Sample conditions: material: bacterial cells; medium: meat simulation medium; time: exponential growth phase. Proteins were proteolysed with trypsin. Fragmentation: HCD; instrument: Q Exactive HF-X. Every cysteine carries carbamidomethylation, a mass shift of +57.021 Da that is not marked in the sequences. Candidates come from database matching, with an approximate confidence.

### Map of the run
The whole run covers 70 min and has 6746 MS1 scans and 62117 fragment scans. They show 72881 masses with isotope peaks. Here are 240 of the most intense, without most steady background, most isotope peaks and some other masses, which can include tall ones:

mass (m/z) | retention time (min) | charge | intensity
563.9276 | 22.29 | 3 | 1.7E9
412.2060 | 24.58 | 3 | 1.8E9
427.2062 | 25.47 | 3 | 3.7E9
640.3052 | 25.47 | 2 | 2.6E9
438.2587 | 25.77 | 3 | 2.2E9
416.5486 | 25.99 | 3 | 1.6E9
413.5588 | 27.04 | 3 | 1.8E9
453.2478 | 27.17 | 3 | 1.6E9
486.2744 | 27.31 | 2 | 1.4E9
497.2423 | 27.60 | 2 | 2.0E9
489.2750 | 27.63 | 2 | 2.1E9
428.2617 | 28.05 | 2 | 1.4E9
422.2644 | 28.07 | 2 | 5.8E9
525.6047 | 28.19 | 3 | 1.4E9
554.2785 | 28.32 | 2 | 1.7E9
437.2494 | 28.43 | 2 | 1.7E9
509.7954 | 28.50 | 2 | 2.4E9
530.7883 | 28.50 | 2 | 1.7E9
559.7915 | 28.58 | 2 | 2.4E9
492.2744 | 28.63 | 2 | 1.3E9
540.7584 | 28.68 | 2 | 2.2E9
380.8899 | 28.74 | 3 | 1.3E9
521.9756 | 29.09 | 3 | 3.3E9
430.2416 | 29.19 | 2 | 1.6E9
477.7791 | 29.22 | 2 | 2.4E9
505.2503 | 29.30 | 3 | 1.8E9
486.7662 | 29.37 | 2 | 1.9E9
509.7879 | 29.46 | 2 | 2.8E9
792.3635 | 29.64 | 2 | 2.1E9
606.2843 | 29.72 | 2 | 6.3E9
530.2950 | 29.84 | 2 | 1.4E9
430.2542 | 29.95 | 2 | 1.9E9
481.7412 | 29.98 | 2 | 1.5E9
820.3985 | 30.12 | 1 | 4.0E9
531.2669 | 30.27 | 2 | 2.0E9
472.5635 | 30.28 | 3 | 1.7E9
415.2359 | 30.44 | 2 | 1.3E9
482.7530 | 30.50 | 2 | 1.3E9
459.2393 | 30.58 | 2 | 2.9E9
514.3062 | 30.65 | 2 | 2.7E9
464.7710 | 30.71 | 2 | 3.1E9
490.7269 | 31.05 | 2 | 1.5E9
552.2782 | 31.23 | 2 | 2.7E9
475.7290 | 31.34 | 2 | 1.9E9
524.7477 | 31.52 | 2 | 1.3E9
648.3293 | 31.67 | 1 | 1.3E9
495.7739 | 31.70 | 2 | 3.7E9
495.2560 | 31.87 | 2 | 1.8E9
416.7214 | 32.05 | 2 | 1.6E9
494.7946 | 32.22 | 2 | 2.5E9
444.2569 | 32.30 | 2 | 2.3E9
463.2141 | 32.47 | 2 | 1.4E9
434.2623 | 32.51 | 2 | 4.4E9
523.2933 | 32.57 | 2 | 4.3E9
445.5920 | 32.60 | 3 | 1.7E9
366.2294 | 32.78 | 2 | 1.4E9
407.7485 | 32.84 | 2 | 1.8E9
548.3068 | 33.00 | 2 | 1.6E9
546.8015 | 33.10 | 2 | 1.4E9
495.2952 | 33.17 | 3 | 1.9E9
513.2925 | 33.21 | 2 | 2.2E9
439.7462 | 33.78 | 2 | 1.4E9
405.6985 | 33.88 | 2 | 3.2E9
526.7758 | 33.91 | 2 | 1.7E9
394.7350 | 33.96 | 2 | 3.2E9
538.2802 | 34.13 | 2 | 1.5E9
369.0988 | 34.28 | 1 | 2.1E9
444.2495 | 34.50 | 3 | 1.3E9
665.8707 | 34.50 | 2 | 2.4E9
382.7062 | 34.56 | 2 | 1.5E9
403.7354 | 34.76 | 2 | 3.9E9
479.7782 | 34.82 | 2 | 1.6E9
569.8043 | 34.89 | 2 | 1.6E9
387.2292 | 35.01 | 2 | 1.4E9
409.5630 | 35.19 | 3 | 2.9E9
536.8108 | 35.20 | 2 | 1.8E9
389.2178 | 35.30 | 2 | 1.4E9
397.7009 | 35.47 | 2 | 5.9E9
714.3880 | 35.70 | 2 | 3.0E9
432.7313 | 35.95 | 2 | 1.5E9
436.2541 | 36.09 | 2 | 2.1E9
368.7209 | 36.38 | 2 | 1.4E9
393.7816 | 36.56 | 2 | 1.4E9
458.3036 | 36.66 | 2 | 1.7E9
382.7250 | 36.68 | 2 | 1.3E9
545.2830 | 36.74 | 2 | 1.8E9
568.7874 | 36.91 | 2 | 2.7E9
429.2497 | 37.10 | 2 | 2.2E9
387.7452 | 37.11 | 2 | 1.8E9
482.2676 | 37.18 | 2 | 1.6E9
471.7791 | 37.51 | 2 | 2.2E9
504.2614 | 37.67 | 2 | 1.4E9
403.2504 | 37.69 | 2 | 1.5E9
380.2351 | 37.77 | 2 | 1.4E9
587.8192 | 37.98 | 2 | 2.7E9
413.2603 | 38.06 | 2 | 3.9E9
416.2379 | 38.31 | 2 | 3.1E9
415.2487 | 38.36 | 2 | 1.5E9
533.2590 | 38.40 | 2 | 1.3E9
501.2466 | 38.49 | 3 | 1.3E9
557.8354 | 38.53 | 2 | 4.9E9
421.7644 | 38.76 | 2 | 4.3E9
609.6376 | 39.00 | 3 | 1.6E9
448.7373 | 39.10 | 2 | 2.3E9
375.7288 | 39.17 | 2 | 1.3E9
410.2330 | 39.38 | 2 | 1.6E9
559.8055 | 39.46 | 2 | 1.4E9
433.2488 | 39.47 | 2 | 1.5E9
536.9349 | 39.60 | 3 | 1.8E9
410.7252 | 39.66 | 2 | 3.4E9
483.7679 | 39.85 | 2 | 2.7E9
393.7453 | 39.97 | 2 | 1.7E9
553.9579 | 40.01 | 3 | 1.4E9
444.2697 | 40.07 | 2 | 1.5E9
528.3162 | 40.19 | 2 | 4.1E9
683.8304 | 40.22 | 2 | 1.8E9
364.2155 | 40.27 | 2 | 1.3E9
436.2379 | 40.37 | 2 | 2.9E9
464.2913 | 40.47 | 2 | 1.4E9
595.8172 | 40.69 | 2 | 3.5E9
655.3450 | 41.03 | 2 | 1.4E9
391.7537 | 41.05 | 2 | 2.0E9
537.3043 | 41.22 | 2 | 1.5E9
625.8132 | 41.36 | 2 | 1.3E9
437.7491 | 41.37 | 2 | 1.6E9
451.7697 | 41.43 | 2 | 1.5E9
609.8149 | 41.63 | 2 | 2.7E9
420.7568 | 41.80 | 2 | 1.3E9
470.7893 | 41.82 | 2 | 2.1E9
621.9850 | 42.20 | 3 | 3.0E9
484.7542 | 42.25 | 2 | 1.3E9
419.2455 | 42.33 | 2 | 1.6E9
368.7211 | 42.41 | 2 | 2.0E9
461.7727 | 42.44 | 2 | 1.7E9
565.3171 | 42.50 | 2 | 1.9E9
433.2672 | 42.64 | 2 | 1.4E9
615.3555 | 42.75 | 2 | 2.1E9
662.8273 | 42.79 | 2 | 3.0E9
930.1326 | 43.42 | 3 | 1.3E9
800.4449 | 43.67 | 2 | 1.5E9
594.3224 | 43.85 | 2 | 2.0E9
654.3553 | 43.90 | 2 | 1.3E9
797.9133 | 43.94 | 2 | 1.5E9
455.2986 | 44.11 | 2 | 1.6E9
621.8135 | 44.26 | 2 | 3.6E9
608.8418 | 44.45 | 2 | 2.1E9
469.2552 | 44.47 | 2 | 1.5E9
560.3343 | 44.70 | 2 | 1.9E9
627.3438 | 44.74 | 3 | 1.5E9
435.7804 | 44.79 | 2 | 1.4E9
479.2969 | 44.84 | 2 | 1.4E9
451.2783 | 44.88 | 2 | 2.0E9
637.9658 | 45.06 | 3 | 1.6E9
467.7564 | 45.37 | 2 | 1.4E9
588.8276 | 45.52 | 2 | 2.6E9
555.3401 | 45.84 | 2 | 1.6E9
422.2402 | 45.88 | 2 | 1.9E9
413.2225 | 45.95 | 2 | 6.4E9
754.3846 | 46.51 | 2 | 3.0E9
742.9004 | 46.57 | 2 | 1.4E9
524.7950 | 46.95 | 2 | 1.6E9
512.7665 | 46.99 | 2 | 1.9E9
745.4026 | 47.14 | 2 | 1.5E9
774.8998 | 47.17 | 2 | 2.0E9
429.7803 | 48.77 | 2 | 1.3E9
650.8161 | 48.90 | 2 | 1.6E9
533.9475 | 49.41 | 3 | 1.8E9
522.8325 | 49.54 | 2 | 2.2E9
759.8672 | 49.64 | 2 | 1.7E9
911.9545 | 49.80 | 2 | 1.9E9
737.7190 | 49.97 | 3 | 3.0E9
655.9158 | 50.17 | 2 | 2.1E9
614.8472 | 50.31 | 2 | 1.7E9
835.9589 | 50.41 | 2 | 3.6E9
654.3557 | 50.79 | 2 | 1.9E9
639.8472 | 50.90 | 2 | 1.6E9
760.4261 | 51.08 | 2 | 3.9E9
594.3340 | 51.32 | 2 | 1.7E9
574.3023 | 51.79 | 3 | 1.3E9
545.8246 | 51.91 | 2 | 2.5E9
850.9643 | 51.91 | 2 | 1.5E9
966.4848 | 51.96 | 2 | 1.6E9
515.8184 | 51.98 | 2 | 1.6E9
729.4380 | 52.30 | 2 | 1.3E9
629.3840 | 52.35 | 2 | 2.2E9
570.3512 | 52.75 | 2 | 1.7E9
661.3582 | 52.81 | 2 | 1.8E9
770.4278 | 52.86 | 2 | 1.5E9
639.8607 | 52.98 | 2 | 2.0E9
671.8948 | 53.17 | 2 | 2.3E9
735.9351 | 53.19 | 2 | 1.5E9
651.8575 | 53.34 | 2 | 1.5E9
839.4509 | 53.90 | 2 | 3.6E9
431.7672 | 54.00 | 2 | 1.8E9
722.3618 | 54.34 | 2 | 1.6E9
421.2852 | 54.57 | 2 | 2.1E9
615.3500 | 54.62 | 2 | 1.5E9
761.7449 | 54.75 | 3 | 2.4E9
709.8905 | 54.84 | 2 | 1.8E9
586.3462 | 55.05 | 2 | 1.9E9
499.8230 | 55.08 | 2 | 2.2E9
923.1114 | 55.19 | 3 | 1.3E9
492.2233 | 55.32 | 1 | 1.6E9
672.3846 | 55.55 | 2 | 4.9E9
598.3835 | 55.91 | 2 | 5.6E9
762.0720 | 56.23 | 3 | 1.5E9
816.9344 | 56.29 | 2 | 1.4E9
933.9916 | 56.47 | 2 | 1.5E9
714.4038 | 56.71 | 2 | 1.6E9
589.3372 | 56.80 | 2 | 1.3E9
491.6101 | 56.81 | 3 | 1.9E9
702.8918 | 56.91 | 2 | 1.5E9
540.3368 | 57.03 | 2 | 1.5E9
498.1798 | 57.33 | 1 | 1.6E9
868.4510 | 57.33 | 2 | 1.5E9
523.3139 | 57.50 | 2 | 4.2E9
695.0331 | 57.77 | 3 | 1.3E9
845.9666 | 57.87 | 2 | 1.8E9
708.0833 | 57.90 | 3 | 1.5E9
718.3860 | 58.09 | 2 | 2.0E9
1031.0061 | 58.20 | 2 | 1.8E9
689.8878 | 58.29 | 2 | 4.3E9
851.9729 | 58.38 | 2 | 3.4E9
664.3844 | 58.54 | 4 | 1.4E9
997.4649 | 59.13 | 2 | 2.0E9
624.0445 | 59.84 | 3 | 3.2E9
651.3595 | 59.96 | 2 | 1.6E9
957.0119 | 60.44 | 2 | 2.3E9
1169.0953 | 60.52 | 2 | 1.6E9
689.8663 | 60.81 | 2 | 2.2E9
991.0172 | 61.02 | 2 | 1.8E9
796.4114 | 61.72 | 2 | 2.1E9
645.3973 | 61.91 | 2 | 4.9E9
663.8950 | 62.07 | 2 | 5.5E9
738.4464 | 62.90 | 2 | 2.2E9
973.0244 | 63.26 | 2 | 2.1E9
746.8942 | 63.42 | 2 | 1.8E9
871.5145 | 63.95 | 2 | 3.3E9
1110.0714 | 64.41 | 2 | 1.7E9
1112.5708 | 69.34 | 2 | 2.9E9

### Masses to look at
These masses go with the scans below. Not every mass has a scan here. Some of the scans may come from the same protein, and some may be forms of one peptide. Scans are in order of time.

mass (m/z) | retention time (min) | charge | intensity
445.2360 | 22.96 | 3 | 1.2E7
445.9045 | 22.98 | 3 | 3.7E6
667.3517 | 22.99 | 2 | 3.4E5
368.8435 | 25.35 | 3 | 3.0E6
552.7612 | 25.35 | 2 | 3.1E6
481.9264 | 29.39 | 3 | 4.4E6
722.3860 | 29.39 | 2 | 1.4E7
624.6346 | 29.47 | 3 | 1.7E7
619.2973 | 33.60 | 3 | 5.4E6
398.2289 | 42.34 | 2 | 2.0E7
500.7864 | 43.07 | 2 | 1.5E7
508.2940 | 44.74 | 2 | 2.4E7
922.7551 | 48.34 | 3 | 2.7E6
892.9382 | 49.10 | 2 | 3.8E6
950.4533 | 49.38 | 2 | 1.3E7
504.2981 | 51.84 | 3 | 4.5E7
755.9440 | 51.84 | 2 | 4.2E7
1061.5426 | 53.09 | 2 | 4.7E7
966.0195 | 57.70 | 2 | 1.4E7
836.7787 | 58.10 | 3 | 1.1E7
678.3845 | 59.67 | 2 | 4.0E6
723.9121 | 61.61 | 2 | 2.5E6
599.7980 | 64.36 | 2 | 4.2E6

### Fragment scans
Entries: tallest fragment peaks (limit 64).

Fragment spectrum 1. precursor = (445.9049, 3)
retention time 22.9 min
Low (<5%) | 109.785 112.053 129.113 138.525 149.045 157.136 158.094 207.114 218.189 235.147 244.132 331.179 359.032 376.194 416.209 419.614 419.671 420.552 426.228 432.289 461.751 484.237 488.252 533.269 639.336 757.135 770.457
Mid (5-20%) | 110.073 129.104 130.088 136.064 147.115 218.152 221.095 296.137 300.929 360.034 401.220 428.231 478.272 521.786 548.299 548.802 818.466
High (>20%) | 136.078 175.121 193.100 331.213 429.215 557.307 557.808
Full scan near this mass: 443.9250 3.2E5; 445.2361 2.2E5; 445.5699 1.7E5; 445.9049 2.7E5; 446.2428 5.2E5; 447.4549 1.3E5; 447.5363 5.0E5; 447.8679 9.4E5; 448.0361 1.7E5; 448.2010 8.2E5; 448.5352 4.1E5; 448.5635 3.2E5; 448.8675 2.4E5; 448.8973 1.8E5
Suggested sequence: GYASHEKETLAK as its M+2 isotope (0.99)
From: LemA family protein (CKN69_08960, A0A2R7ZW57)
Annotation:
110.073: H immonium
129.104: y1-H2O
130.088: y1-NH3
136.078: Y immonium
147.115: y1
193.100: a2
218.152: y2
221.095: b2
296.137: int(ASH)
401.220: y7-NH3²⁺
426.228: y11³⁺
432.289: y4
478.272: y8²⁺
521.786: y9²⁺
548.299: y10-H2O²⁺
548.802: y10-NH3²⁺
557.307: y10²⁺
557.808: y10²⁺+i
818.466: y7

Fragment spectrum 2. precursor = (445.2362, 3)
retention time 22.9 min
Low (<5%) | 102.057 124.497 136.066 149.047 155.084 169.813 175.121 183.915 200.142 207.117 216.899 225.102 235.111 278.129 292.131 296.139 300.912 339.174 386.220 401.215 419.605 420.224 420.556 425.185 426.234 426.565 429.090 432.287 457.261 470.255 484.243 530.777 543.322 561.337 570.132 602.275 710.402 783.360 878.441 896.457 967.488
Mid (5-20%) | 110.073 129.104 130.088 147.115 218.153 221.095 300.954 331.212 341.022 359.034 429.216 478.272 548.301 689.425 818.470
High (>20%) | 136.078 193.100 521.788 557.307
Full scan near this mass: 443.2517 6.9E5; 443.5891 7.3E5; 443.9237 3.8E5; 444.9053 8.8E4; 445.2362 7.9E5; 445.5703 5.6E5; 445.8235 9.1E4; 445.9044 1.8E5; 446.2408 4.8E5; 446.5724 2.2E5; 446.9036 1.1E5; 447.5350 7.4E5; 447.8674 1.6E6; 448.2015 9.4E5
Suggested sequence: GYASHEKETLAK (0.99)
From: LemA family protein (CKN69_08960, A0A2R7ZW57)
Annotation:
102.057: E immonium
110.073: H immonium
129.104: y1-H2O
130.088: y1-NH3
136.078: Y immonium
147.115: y1
193.100: a2
200.142: y2-H2O
207.117: int(YA-CO)
218.153: y2
221.095: b2
225.102: int(SH)
235.111: int(YA)
278.129: int(ASH-H2O)
292.131: b3
296.139: int(ASH)
425.185: int(ASHE)
432.287: y4
478.272: y8²⁺
521.788: y9²⁺
543.322: y5-H2O
548.301: y10-H2O²⁺
557.307: y10²⁺
561.337: y5
689.425: y6
818.470: y7

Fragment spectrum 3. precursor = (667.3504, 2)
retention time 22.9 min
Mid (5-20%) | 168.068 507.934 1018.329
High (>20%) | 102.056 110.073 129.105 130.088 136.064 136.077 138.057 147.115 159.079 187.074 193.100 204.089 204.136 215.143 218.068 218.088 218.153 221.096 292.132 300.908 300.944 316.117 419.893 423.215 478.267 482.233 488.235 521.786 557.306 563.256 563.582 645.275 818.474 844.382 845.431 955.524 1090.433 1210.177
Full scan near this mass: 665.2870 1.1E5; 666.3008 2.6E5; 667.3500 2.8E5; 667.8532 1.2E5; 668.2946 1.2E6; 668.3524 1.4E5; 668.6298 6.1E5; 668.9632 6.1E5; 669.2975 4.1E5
Same neutral mass as scan 2, in a different charge state and at about the same time. The peaks in common include that scan's b2, b3, y1, y2, y7, y8²⁺, y9²⁺ and y10²⁺.
Suggested sequence: GYASHEKETLAK (0.99)
From: LemA family protein (CKN69_08960, A0A2R7ZW57)
Annotation:
102.056: E immonium
110.073: H immonium
129.105: y1-H2O
130.088: y1-NH3
136.077: Y immonium
147.115: y1
193.100: a2
218.153: y2
221.096: b2
292.132: b3
478.267: y8²⁺
521.786: y9²⁺
557.306: y10²⁺
645.275: b6
818.474: y7
955.524: y8

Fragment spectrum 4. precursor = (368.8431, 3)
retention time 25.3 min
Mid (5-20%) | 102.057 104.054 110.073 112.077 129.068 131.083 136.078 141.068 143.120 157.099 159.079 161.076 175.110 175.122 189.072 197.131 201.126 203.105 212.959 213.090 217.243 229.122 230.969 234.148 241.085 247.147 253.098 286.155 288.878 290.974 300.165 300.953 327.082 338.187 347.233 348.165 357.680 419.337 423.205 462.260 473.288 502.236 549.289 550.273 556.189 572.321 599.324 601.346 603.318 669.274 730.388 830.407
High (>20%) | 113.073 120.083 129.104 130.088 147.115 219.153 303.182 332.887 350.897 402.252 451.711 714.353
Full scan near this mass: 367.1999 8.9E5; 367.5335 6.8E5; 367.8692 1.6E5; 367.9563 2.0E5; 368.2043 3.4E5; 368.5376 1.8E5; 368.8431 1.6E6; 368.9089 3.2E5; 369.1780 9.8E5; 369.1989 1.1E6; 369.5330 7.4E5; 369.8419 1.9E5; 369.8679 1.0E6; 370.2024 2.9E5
Suggested sequence: TTGMDHDLSK (0.99)
From: Flavocytochrome c (CKN69_03050, A0A5F0MG62)
Annotation:
104.054: M immonium
110.073: H immonium
129.104: y1-H2O
130.088: y1-NH3
147.115: y1
175.110: a2
203.105: b2
234.148: y2
300.165: y5²⁺
347.233: y3
357.680: y6²⁺
451.711: y8²⁺
462.260: y4
502.236: y9²⁺
599.324: y5
714.353: y6

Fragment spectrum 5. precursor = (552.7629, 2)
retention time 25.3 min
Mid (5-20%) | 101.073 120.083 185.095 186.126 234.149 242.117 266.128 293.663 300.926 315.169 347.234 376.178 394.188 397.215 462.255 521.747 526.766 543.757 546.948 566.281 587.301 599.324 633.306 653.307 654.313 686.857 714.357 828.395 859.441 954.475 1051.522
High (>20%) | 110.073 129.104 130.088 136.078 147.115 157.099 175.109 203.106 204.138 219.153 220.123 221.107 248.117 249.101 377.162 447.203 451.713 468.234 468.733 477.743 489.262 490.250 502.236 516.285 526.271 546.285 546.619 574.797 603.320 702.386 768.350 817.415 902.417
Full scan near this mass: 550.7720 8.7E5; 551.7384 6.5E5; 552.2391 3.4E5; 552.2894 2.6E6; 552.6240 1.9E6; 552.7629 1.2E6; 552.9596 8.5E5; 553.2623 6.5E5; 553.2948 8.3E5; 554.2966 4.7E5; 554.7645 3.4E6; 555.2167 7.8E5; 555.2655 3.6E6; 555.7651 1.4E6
Same neutral mass as scan 4, at another charge and at about the same time. Shared peaks include that scan's b2, y1, y2, y3, y5, y6, y8²⁺ and y9²⁺.
Suggested sequence: TTGMDHDLSK (0.99)
From: Flavocytochrome c (CKN69_03050, A0A5F0MG62)
Annotation:
110.073: H immonium
129.104: y1-H2O
130.088: y1-NH3
147.115: y1
175.109: a2
185.095: b2-H2O
203.106: b2
234.149: y2
242.117: b3-H2O
347.234: y3
451.713: y8²⁺
502.236: y9²⁺
543.757: precursor-H2O²⁺
599.324: y5
714.357: y6
902.417: y8
Apparently also in the isolation window: QHQLPPHDVSPSQGK, 3+, precursor 552.29. Ions: y2 204.138, b2 266.128, b3 394.188, y5 516.285, y6 603.320, y7 702.386, y8 817.415, y9 954.475

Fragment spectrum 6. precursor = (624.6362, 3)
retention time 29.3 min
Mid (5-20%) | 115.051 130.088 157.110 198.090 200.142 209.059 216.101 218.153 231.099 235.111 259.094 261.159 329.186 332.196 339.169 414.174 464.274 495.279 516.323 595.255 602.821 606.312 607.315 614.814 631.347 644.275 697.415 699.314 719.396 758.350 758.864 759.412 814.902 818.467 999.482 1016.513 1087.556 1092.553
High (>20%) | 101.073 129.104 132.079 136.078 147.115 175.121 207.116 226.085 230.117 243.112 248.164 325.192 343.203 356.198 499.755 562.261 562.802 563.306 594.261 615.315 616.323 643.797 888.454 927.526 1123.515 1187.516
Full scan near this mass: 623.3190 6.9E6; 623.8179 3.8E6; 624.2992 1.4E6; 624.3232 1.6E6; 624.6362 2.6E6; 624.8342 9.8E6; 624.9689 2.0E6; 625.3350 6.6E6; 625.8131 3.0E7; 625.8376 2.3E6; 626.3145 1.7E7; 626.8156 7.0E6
Suggested sequence: NQLTQVPADNHEETM[+15.9949]K as its M+1 isotope (0.80); else NQLTQVPADNH[+15.9949]EETMK as its M+1 isotope (0.05)
From: LemA family protein (CKN69_08960, A0A2R7ZW57)
Annotation for the first candidate:
101.073: Q immonium
129.104: y1-H2O
130.088: y1-NH3
147.115: y1
226.085: b2-NH3
243.112: b2
325.192: int(QVP)
329.186: int(TQV)
339.169: b3-NH3
343.203: int(QLT)
356.198: b3
562.261: y10-CH4SO²⁺
594.261: y10²⁺
643.797: y11²⁺
699.314: y12-NH3²⁺
758.350: y13²⁺
1123.515: y10-CH4SO
1187.516: y10

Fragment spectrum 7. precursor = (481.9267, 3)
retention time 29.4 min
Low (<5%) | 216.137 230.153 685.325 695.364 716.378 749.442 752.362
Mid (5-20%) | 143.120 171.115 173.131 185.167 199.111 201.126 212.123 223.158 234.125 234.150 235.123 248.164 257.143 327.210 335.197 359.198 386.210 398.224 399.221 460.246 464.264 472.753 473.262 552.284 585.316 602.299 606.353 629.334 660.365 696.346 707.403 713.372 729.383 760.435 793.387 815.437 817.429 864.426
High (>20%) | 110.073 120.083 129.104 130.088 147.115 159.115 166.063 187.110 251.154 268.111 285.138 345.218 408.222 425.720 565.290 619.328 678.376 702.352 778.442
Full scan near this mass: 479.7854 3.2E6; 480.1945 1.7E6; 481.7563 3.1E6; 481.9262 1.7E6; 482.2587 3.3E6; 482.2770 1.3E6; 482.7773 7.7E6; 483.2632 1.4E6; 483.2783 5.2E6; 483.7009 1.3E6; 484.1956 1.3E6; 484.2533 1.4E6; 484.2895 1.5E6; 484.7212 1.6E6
Suggested sequence: DKVSQAINQTPDK (0.90)
From: Flavocytochrome c (CKN69_03050, A0A5F0MG62)
Annotation:
129.104: y1-H2O
130.088: y1-NH3
147.115: y1
216.137: a2
359.198: y3
399.221: y7-H2O²⁺
408.222: y7²⁺
460.246: y4
629.334: b6
685.325: y6-NH3
702.352: y6
815.437: y7
Apparently also in the isolation window: FHITETSK, 2+, precursor 481.76. Ions: y2 234.150, b2 285.138, y3 335.197, b3 398.224, y5 565.290, y6 678.376

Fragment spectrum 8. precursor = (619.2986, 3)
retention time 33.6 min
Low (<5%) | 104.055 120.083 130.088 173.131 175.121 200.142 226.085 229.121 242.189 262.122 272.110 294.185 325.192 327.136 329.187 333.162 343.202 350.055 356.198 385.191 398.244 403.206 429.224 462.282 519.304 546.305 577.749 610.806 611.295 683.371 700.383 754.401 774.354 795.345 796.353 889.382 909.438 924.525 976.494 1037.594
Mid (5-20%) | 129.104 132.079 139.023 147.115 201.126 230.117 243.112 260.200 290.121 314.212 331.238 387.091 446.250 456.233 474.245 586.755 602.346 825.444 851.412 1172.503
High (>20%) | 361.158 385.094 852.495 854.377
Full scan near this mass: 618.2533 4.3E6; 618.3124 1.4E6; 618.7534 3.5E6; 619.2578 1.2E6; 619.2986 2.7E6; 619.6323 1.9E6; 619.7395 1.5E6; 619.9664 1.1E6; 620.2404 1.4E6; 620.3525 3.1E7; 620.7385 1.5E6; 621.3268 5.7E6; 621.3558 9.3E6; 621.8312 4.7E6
Suggested sequence: NQLTQVPADN[+0.9840]HEETMK (0.85)
From: LemA family protein (CKN69_08960, A0A2R7ZW57)
Annotation:
104.055: M immonium
129.104: y1-H2O
130.088: y1-NH3
147.115: y1
226.085: b2-NH3
243.112: b2
356.198: b3
577.749: y10-H2O²⁺
586.755: y10²⁺
774.354: y6
889.382: y7
1172.503: y10

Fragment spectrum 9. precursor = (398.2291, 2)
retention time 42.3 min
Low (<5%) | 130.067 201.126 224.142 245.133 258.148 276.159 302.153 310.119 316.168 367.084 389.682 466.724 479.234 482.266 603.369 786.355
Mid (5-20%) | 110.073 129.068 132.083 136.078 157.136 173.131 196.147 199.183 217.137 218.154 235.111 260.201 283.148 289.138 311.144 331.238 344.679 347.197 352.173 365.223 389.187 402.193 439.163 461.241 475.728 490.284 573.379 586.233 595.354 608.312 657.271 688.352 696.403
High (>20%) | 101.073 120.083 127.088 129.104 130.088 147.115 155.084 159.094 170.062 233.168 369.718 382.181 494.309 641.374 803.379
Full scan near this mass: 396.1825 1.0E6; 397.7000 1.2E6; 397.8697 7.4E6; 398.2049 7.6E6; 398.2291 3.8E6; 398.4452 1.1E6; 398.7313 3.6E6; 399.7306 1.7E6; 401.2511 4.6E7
Suggested sequence: GPFYAIK (0.99)
From: Flavocytochrome c (CKN69_03050, A0A5F0MG62)
Annotation:
120.083: F immonium
127.088: a2
129.104: y1-H2O
130.088: y1-NH3
136.078: Y immonium
147.115: y1
155.084: b2
217.137: int(PF-CO)
235.111: int(YA)
245.133: int(PF)
260.201: y2
283.148: int(FY-CO)
302.153: b3
311.144: int(FY)
331.238: y3
369.718: y6²⁺
382.181: int(FYA)
479.234: int(PFYA)
494.309: y4
641.374: y5

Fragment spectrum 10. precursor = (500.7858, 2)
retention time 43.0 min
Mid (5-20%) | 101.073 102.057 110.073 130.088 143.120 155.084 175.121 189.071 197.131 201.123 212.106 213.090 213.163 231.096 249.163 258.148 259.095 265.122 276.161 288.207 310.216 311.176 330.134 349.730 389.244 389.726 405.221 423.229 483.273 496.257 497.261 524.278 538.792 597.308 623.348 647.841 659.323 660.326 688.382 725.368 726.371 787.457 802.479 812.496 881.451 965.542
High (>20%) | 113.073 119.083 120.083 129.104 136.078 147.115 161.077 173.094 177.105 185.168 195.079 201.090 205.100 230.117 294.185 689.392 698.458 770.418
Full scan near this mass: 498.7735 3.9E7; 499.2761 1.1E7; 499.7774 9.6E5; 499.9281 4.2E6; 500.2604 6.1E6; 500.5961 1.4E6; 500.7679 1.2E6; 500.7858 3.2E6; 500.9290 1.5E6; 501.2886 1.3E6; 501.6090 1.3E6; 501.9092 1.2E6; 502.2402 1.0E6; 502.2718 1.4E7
Suggested sequence: GMNPVILEK (0.99)
From: Flavocytochrome c (CKN69_03050, A0A5F0MG62)
Annotation:
102.057: E immonium
129.104: y1-H2O
130.088: y1-NH3
147.115: y1
161.077: a2
189.071: b2
258.148: y2-H2O
276.161: y2
349.730: y6²⁺
389.244: y3
698.458: y6
812.496: y7
Apparently also in the isolation window: TQFVTEFK, 2+, precursor 500.27. Ions: b2 230.117, y2 294.185, y3 423.229, y4 524.278, y5 623.348, y6 770.418

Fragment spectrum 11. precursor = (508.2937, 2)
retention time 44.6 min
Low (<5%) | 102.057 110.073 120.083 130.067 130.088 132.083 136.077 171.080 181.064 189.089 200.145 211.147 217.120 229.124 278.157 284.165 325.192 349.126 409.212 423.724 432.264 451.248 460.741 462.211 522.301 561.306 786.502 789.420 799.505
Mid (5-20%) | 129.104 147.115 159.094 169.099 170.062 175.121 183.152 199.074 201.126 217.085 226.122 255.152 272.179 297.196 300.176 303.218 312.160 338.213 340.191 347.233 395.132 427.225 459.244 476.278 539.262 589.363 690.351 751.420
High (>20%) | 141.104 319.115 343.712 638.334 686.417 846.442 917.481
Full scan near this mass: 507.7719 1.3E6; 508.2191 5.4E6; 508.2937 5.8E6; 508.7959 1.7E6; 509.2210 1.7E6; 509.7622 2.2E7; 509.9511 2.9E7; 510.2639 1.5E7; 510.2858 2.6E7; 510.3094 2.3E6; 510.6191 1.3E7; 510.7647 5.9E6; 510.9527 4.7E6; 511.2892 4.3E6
Suggested sequence: ESIPLESIK (0.99)
From: Pore-forming protein (CKN69_10325, A0A7Z8CZ57)
Annotation:
102.057: a1
129.104: y1-H2O
130.088: y1-NH3
147.115: y1
189.089: a2
199.074: b2-H2O
217.085: b2
312.160: b3-H2O
340.191: int(PLE)
343.712: y6²⁺
347.233: y3
409.212: b4-H2O
427.225: b4
476.278: y4
522.301: b5-H2O
589.363: y5
686.417: y6
799.505: y7

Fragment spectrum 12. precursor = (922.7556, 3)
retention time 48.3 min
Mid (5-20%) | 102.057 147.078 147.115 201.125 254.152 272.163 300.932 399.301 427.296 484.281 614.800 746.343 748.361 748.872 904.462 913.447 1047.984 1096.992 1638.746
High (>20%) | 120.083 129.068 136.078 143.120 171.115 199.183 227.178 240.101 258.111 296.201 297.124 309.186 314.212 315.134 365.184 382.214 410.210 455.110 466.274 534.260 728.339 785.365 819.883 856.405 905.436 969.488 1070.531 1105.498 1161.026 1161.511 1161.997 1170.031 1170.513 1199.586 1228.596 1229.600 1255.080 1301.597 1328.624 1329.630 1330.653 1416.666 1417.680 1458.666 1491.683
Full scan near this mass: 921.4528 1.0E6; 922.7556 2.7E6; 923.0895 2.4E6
Suggested sequence: EQGIEDNNDLFYEETLAGGHGTNDK (0.99)
From: Flavocytochrome c (CKN69_03050, A0A5F0MG62)
Annotation:
102.057: a1
120.083: F immonium
129.068: int(AG)
136.078: Y immonium
143.120: int(GI-CO)
147.115: y1
171.115: int(GI)
240.101: b2-H2O
258.111: b2
297.124: b3-H2O
315.134: b3
410.210: b4-H2O
534.260: y5
728.339: y7
746.343: y14²⁺
785.365: y8
819.883: y15²⁺
856.405: y9
969.488: y10
1047.984: y19²⁺
1070.531: y11
1096.992: y20-NH3²⁺
1105.498: y20²⁺
1161.026: y21-H2O²⁺
1161.511: y21-NH3²⁺
1170.031: y21²⁺
1199.586: y12
1255.080: y23²⁺
1328.624: y13
1329.630: y13+i
1491.683: y14
1638.746: y15

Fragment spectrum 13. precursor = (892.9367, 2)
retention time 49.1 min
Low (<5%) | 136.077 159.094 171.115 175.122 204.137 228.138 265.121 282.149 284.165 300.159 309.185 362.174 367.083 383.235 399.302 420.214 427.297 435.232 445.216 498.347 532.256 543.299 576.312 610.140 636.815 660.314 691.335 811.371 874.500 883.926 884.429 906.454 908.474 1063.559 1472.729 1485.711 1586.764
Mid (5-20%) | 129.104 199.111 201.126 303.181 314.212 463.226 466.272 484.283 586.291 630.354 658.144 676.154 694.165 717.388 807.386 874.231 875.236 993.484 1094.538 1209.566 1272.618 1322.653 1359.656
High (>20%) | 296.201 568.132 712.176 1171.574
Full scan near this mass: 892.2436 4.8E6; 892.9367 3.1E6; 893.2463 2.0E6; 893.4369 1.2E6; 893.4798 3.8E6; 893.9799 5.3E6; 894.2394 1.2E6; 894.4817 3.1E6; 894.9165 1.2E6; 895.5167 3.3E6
Suggested sequence: TPTYLDTSVFQNDQR (0.99)
From: Pore-forming protein (CKN69_10325, A0A7Z8CZ57)
Annotation:
136.077: Y immonium
171.115: a2
175.122: y1
199.111: b2
282.149: b3-H2O
300.159: b3
303.181: y2
362.174: int(PTY)
435.232: a4
445.216: b4-H2O
463.226: b4
532.256: y4
576.312: b5
660.314: y5
691.335: b6
807.386: y6
883.926: precursor-H2O²⁺
884.429: precursor-NH3²⁺
906.454: y7
993.484: y8
1094.538: y9
1209.566: y10
1322.653: y11
1485.711: y12
1586.764: y13
Apparently also in the isolation window: LSIISTPNQDSPLSEGK, 2+, precursor 893.48. Ions: b2 201.126, y2 204.137, b3 314.212, y4 420.214, b4 427.297, y6 630.354, y7 717.388, y11 1171.574, y12 1272.618, y13 1359.656

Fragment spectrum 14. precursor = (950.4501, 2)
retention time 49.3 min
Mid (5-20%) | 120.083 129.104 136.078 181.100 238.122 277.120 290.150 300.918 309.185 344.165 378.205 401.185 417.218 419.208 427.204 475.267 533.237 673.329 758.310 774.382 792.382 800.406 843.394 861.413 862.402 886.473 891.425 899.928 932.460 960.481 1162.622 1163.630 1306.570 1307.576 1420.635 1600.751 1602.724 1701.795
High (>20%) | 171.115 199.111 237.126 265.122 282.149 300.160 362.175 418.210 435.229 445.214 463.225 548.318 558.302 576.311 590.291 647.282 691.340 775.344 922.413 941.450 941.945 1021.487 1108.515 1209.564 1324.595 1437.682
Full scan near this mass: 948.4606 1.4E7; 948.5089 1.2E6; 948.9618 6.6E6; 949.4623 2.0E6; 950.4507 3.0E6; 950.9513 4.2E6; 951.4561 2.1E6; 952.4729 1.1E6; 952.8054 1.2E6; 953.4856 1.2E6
Compared with scan 13, this peptide measures about 115.03 Da heavier. Shared peaks include scan 13's b2, b3, b4, b5 and b6. Shifted by that mass: that scan's y1 to 290.150 (y2 here), y2 to 418.210 (y3 here), y4 to 647.282 (y5 here), y5 to 775.344 (y6 here), y6 to 922.413 (y7 here).
Suggested sequence: TPTYLDTSVFQNDQRD (0.99)
From: Pore-forming protein (CKN69_10325, A0A7Z8CZ57)
Annotation:
120.083: F immonium
136.078: Y immonium
171.115: a2
181.100: b2-H2O
199.111: b2
237.126: int(TY-CO)
265.122: int(TY)
282.149: b3-H2O
290.150: y2
300.160: b3
344.165: int(PTY-H2O)
362.175: int(PTY)
378.205: int(TYL)
401.185: y3-NH3
418.210: y3
435.229: a4
445.214: b4-H2O
463.225: b4
533.237: y4
548.318: a5
558.302: b5-H2O
576.311: b5
590.291: int(PTYLD)
647.282: y5
673.329: b6-H2O
691.340: b6
758.310: y6-NH3
774.382: b7-H2O
775.344: y6
792.382: b7
861.413: b8-H2O
899.928: y15²⁺
922.413: y7
941.450: precursor-H2O²⁺
941.945: precursor-NH3²⁺
960.481: b9-H2O
1021.487: y8
1108.515: y9
1209.564: y10
1307.576: y11-NH3
1324.595: y11
1437.682: y12
1600.751: y13
1701.795: y14

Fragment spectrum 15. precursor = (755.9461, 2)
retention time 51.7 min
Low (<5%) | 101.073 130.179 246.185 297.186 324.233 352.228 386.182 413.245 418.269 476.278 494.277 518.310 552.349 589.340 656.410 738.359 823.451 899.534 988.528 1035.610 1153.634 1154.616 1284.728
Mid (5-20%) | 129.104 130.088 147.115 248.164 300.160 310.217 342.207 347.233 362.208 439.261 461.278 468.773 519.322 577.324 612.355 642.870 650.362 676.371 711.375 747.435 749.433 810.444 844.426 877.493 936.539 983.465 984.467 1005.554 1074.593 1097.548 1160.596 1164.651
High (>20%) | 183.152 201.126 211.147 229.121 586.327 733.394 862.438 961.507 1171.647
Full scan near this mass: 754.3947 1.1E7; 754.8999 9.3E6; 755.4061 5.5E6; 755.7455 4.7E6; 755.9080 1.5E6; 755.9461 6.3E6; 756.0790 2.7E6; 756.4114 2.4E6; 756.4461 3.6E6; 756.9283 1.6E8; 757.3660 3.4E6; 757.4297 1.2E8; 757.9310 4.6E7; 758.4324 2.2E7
Suggested sequence: RNDLIPNLVETVK (0.90)
From: LemA family protein (CKN69_08960, A0A2R7ZW57)
Annotation:
129.104: y1-H2O
130.088: y1-NH3
147.115: y1
246.185: y2
347.233: y3
386.182: b3
468.773: b8²⁺
476.278: y4
518.310: b9²⁺
612.355: b5
747.435: precursor-NH3²⁺
823.451: b7
899.534: y8
936.539: b8
1035.610: b9
1164.651: b10

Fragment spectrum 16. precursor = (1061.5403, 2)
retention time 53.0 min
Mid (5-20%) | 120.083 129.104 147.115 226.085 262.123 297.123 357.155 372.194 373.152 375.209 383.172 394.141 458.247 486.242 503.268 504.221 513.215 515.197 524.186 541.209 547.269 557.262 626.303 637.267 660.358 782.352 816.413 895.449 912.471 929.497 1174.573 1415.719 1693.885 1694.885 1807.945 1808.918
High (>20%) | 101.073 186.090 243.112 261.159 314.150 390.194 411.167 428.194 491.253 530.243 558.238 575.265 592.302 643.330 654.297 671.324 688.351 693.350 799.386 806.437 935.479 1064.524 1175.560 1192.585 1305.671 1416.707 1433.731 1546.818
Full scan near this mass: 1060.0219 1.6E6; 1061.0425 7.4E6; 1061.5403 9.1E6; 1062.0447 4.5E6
Suggested sequence: ANQNFIQLQEELTTTENK as its M+1 isotope (0.99)
From: LemA family protein (CKN69_08960, A0A2R7ZW57)
Annotation:
101.073: Q immonium
120.083: F immonium
129.104: y1-H2O
147.115: y1
186.090: b2
243.112: int(NQ)
261.159: y2
262.123: int(NF)
297.123: b3-NH3
314.150: b3
357.155: int(NQN)
372.194: y3-H2O
375.209: int(NFI)
411.167: b4-NH3
428.194: b4
491.253: y4
503.268: int(QNFI)
547.269: a5
558.238: b5-NH3
575.265: b5
592.302: y5
660.358: a6
671.324: b6-NH3
688.351: b6
693.350: y6
799.386: b7-NH3
806.437: y7
816.413: b7
912.471: b8-NH3
929.497: b8
935.479: y8
1064.524: y9
1174.573: y10-H2O
1175.560: y10-NH3
1192.585: y10
1305.671: y11
1415.719: y12-H2O
1416.707: y12-NH3
1433.731: y12
1546.818: y13
1693.885: y14
1694.885: y14+i
1807.945: y15

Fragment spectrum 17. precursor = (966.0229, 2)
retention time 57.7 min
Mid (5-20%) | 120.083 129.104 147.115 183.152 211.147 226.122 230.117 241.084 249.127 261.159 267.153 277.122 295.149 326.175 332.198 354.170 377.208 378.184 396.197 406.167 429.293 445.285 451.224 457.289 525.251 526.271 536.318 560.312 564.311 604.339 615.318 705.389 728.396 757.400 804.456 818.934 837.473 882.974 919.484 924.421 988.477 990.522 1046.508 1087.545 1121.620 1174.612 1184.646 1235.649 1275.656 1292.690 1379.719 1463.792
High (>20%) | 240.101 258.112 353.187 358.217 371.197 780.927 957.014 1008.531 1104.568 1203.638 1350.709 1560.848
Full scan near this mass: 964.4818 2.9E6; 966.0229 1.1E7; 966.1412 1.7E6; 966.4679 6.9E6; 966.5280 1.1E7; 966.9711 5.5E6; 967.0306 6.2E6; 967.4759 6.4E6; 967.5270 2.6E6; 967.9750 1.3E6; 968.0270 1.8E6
Suggested sequence: QEIPLFVNADVTNITEK (0.99)
From: Flavocytochrome c (CKN69_03050, A0A5F0MG62)
Annotation:
120.083: F immonium
129.104: y1-H2O
147.115: y1
183.152: int(IP-CO)
211.147: int(IP)
230.117: a2
240.101: b2-H2O
241.084: b2-NH3
258.112: b2
353.187: b3-H2O
354.170: b3-NH3
358.217: int(PLF)
371.197: b3
377.208: y3
451.224: b4-NH3
457.289: int(PLFV)
564.311: b5-NH3
604.339: y5
705.389: y6
780.927: y14²⁺
804.456: y7
837.473: y15²⁺
919.484: y8
957.014: precursor-H2O²⁺
990.522: y9
1087.545: y10-NH3
1104.568: y10
1203.638: y11
1350.709: y12
1463.792: y13
1560.848: y14
Apparently also in the isolation window: FFTFLTKEEIDDLANK, 2+, precursor 966.01. Ions: y2 261.159, b2 295.149, y3 332.198, b3 396.197, y4 445.285, y5 560.312, b6 757.400, y9 1046.508, y10 1174.612, y11 1275.656

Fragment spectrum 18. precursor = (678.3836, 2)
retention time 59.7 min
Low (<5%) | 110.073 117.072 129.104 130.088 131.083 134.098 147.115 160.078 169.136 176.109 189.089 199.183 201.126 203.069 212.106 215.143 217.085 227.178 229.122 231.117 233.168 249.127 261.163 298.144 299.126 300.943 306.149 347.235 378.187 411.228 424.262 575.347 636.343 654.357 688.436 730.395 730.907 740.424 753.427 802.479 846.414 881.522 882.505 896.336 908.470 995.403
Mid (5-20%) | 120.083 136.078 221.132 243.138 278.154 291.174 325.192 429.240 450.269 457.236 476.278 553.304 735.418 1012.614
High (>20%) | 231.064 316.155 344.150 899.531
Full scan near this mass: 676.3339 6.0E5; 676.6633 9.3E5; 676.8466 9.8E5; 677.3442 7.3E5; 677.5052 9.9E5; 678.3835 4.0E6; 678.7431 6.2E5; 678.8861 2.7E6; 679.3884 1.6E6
Relative to scan 15, this peptide measures about 155.12 Da lighter. Recurring here: that scan's y1, y3, y4 and y8. Moved by the same mass: scan 15's b3 to 231.064 (b2 here), b5 to 457.236 (b4 here).
Suggested sequence: N[+0.9840]DLIPNLVETVK (0.98)
From: LemA family protein (CKN69_08960, A0A2R7ZW57)
Annotation:
129.104: y1-H2O
130.088: y1-NH3
147.115: y1
199.183: int(LI-CO)
201.126: int(TV)
203.069: a2
212.106: int(PN)
227.178: int(LI)
229.122: int(DL)
231.064: b2
316.155: a3
325.192: int(IPN)
344.150: b3
347.235: y3
424.262: int(PNLV)
429.240: a4
450.269: y8²⁺
457.236: b4
476.278: y4
553.304: int(PNLVE)
575.347: y5
654.357: int(PNLVET)
688.436: y6
802.479: y7
881.522: y8-H2O
882.505: y8-NH3
899.531: y8
1012.614: y9

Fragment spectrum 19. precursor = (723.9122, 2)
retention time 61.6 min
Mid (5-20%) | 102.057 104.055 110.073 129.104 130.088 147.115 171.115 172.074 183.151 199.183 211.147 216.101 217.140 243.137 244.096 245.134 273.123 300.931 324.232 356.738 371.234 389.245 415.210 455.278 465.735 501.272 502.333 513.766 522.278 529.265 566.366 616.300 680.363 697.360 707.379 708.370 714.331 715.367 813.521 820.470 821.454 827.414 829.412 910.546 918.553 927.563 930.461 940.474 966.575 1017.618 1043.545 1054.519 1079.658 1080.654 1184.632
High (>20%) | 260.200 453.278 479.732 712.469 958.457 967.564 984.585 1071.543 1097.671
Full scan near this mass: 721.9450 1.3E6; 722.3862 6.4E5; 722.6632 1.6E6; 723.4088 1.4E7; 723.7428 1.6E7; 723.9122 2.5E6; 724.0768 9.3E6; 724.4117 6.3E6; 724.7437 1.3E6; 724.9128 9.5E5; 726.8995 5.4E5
Suggested sequence: IGGN[+0.9840]SVAEIIIFGR (0.30)
From: Flavocytochrome c (CKN69_03050, A0A5F0MG62), if the peptide is right
Annotation:
171.115: b2
529.265: b6
918.553: y8
1017.618: y9

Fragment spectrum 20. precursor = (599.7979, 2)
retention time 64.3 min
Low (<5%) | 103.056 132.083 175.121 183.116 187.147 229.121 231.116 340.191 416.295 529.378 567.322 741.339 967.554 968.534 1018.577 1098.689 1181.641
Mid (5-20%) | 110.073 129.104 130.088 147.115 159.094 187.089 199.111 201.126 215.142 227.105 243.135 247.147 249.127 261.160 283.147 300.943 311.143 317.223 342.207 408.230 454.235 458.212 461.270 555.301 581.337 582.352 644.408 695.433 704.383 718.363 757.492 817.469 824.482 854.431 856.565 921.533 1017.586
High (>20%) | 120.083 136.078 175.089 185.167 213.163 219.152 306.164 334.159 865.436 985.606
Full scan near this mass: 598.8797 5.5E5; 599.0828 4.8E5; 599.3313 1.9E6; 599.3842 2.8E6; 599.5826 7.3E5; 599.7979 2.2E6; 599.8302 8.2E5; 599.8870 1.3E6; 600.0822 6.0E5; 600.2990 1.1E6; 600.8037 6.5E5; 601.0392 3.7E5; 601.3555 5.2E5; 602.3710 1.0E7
Suggested sequence: FWFYFFNK (0.99)
From: Pore-forming protein (CKN69_10325, A0A7Z8CZ57)
Annotation:
120.083: F immonium
129.104: y1-H2O
130.088: y1-NH3
136.078: Y immonium
147.115: y1
159.094: W immonium
261.160: y2
306.164: a2
334.159: b2
408.230: y3
458.212: int(FYF)
555.301: y4
718.363: y5
865.436: y6
Apparently also in the isolation window: VLEVLDLVGLK, 2+, precursor 599.38. Ions: b2 213.163, y3 317.223, b3 342.207, y4 416.295, y5 529.378, y6 644.408, y7 757.492, y8 856.565, y9 985.606, y10 1098.689

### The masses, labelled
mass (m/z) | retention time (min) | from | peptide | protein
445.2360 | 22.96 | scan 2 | GYASHEKETLAK | LemA family protein (A0A2R7ZW57)
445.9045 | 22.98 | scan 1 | GYASHEKETLAK as its M+2 isotope | LemA family protein (A0A2R7ZW57)
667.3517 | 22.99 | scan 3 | GYASHEKETLAK | LemA family protein (A0A2R7ZW57)
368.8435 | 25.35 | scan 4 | TTGMDHDLSK | Flavocytochrome c (A0A5F0MG62)
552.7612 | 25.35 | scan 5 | TTGMDHDLSK | Flavocytochrome c (A0A5F0MG62)
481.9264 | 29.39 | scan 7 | DKVSQAINQTPDK | Flavocytochrome c (A0A5F0MG62)
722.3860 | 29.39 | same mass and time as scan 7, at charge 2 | DKVSQAINQTPDK | Flavocytochrome c (A0A5F0MG62)
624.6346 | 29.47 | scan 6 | NQLTQVPADNHEETM[+15.9949]K as its M+1 isotope (site uncertain) | LemA family protein (A0A2R7ZW57)
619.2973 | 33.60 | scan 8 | NQLTQVPADN[+0.9840]HEETMK | LemA family protein (A0A2R7ZW57)
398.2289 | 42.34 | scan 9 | GPFYAIK | Flavocytochrome c (A0A5F0MG62)
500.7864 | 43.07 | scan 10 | GMNPVILEK | Flavocytochrome c (A0A5F0MG62)
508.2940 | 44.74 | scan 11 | ESIPLESIK | Pore-forming protein (A0A7Z8CZ57)
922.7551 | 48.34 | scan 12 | EQGIEDNNDLFYEETLAGGHGTNDK | Flavocytochrome c (A0A5F0MG62)
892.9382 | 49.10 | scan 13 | TPTYLDTSVFQNDQR | Pore-forming protein (A0A7Z8CZ57)
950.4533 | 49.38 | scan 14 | TPTYLDTSVFQNDQRD | Pore-forming protein (A0A7Z8CZ57)
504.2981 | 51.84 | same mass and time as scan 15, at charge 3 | RNDLIPNLVETVK | LemA family protein (A0A2R7ZW57)
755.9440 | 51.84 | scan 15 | RNDLIPNLVETVK | LemA family protein (A0A2R7ZW57)
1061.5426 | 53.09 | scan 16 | ANQNFIQLQEELTTTENK as its M+1 isotope | LemA family protein (A0A2R7ZW57)
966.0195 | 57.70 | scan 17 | QEIPLFVNADVTNITEK | Flavocytochrome c (A0A5F0MG62)
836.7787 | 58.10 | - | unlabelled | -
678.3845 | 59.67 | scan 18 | N[+0.9840]DLIPNLVETVK | LemA family protein (A0A2R7ZW57)
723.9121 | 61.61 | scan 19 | IGGN[+0.9840]SVAEIIIFGR (only a guess) | Flavocytochrome c (A0A5F0MG62), if the peptide is right
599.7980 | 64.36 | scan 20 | FWFYFFNK | Pore-forming protein (A0A7Z8CZ57)

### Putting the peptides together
- Scans 1, 2, 3, 6, 8, 15, 16 and 18: 5 peptides of LemA family protein (CKN69_08960, A0A2R7ZW57). These scans cover residues 45-69, 75-90 and 114-131 of its 184 residues.
- Scans 4, 5, 7, 9, 10, 12 and 17: 6 peptides of Flavocytochrome c (CKN69_03050, A0A5F0MG62). These scans cover residues 85-93, 118-142, 204-220, 338-350 and 418-434 of its 508 residues. Scan 19 may belong here too.
- Scans 11, 13, 14 and 20: 4 peptides of Pore-forming protein (CKN69_10325, A0A7Z8CZ57). These scans cover residues 83-91, 111-118 and 144-159 of its 159 residues.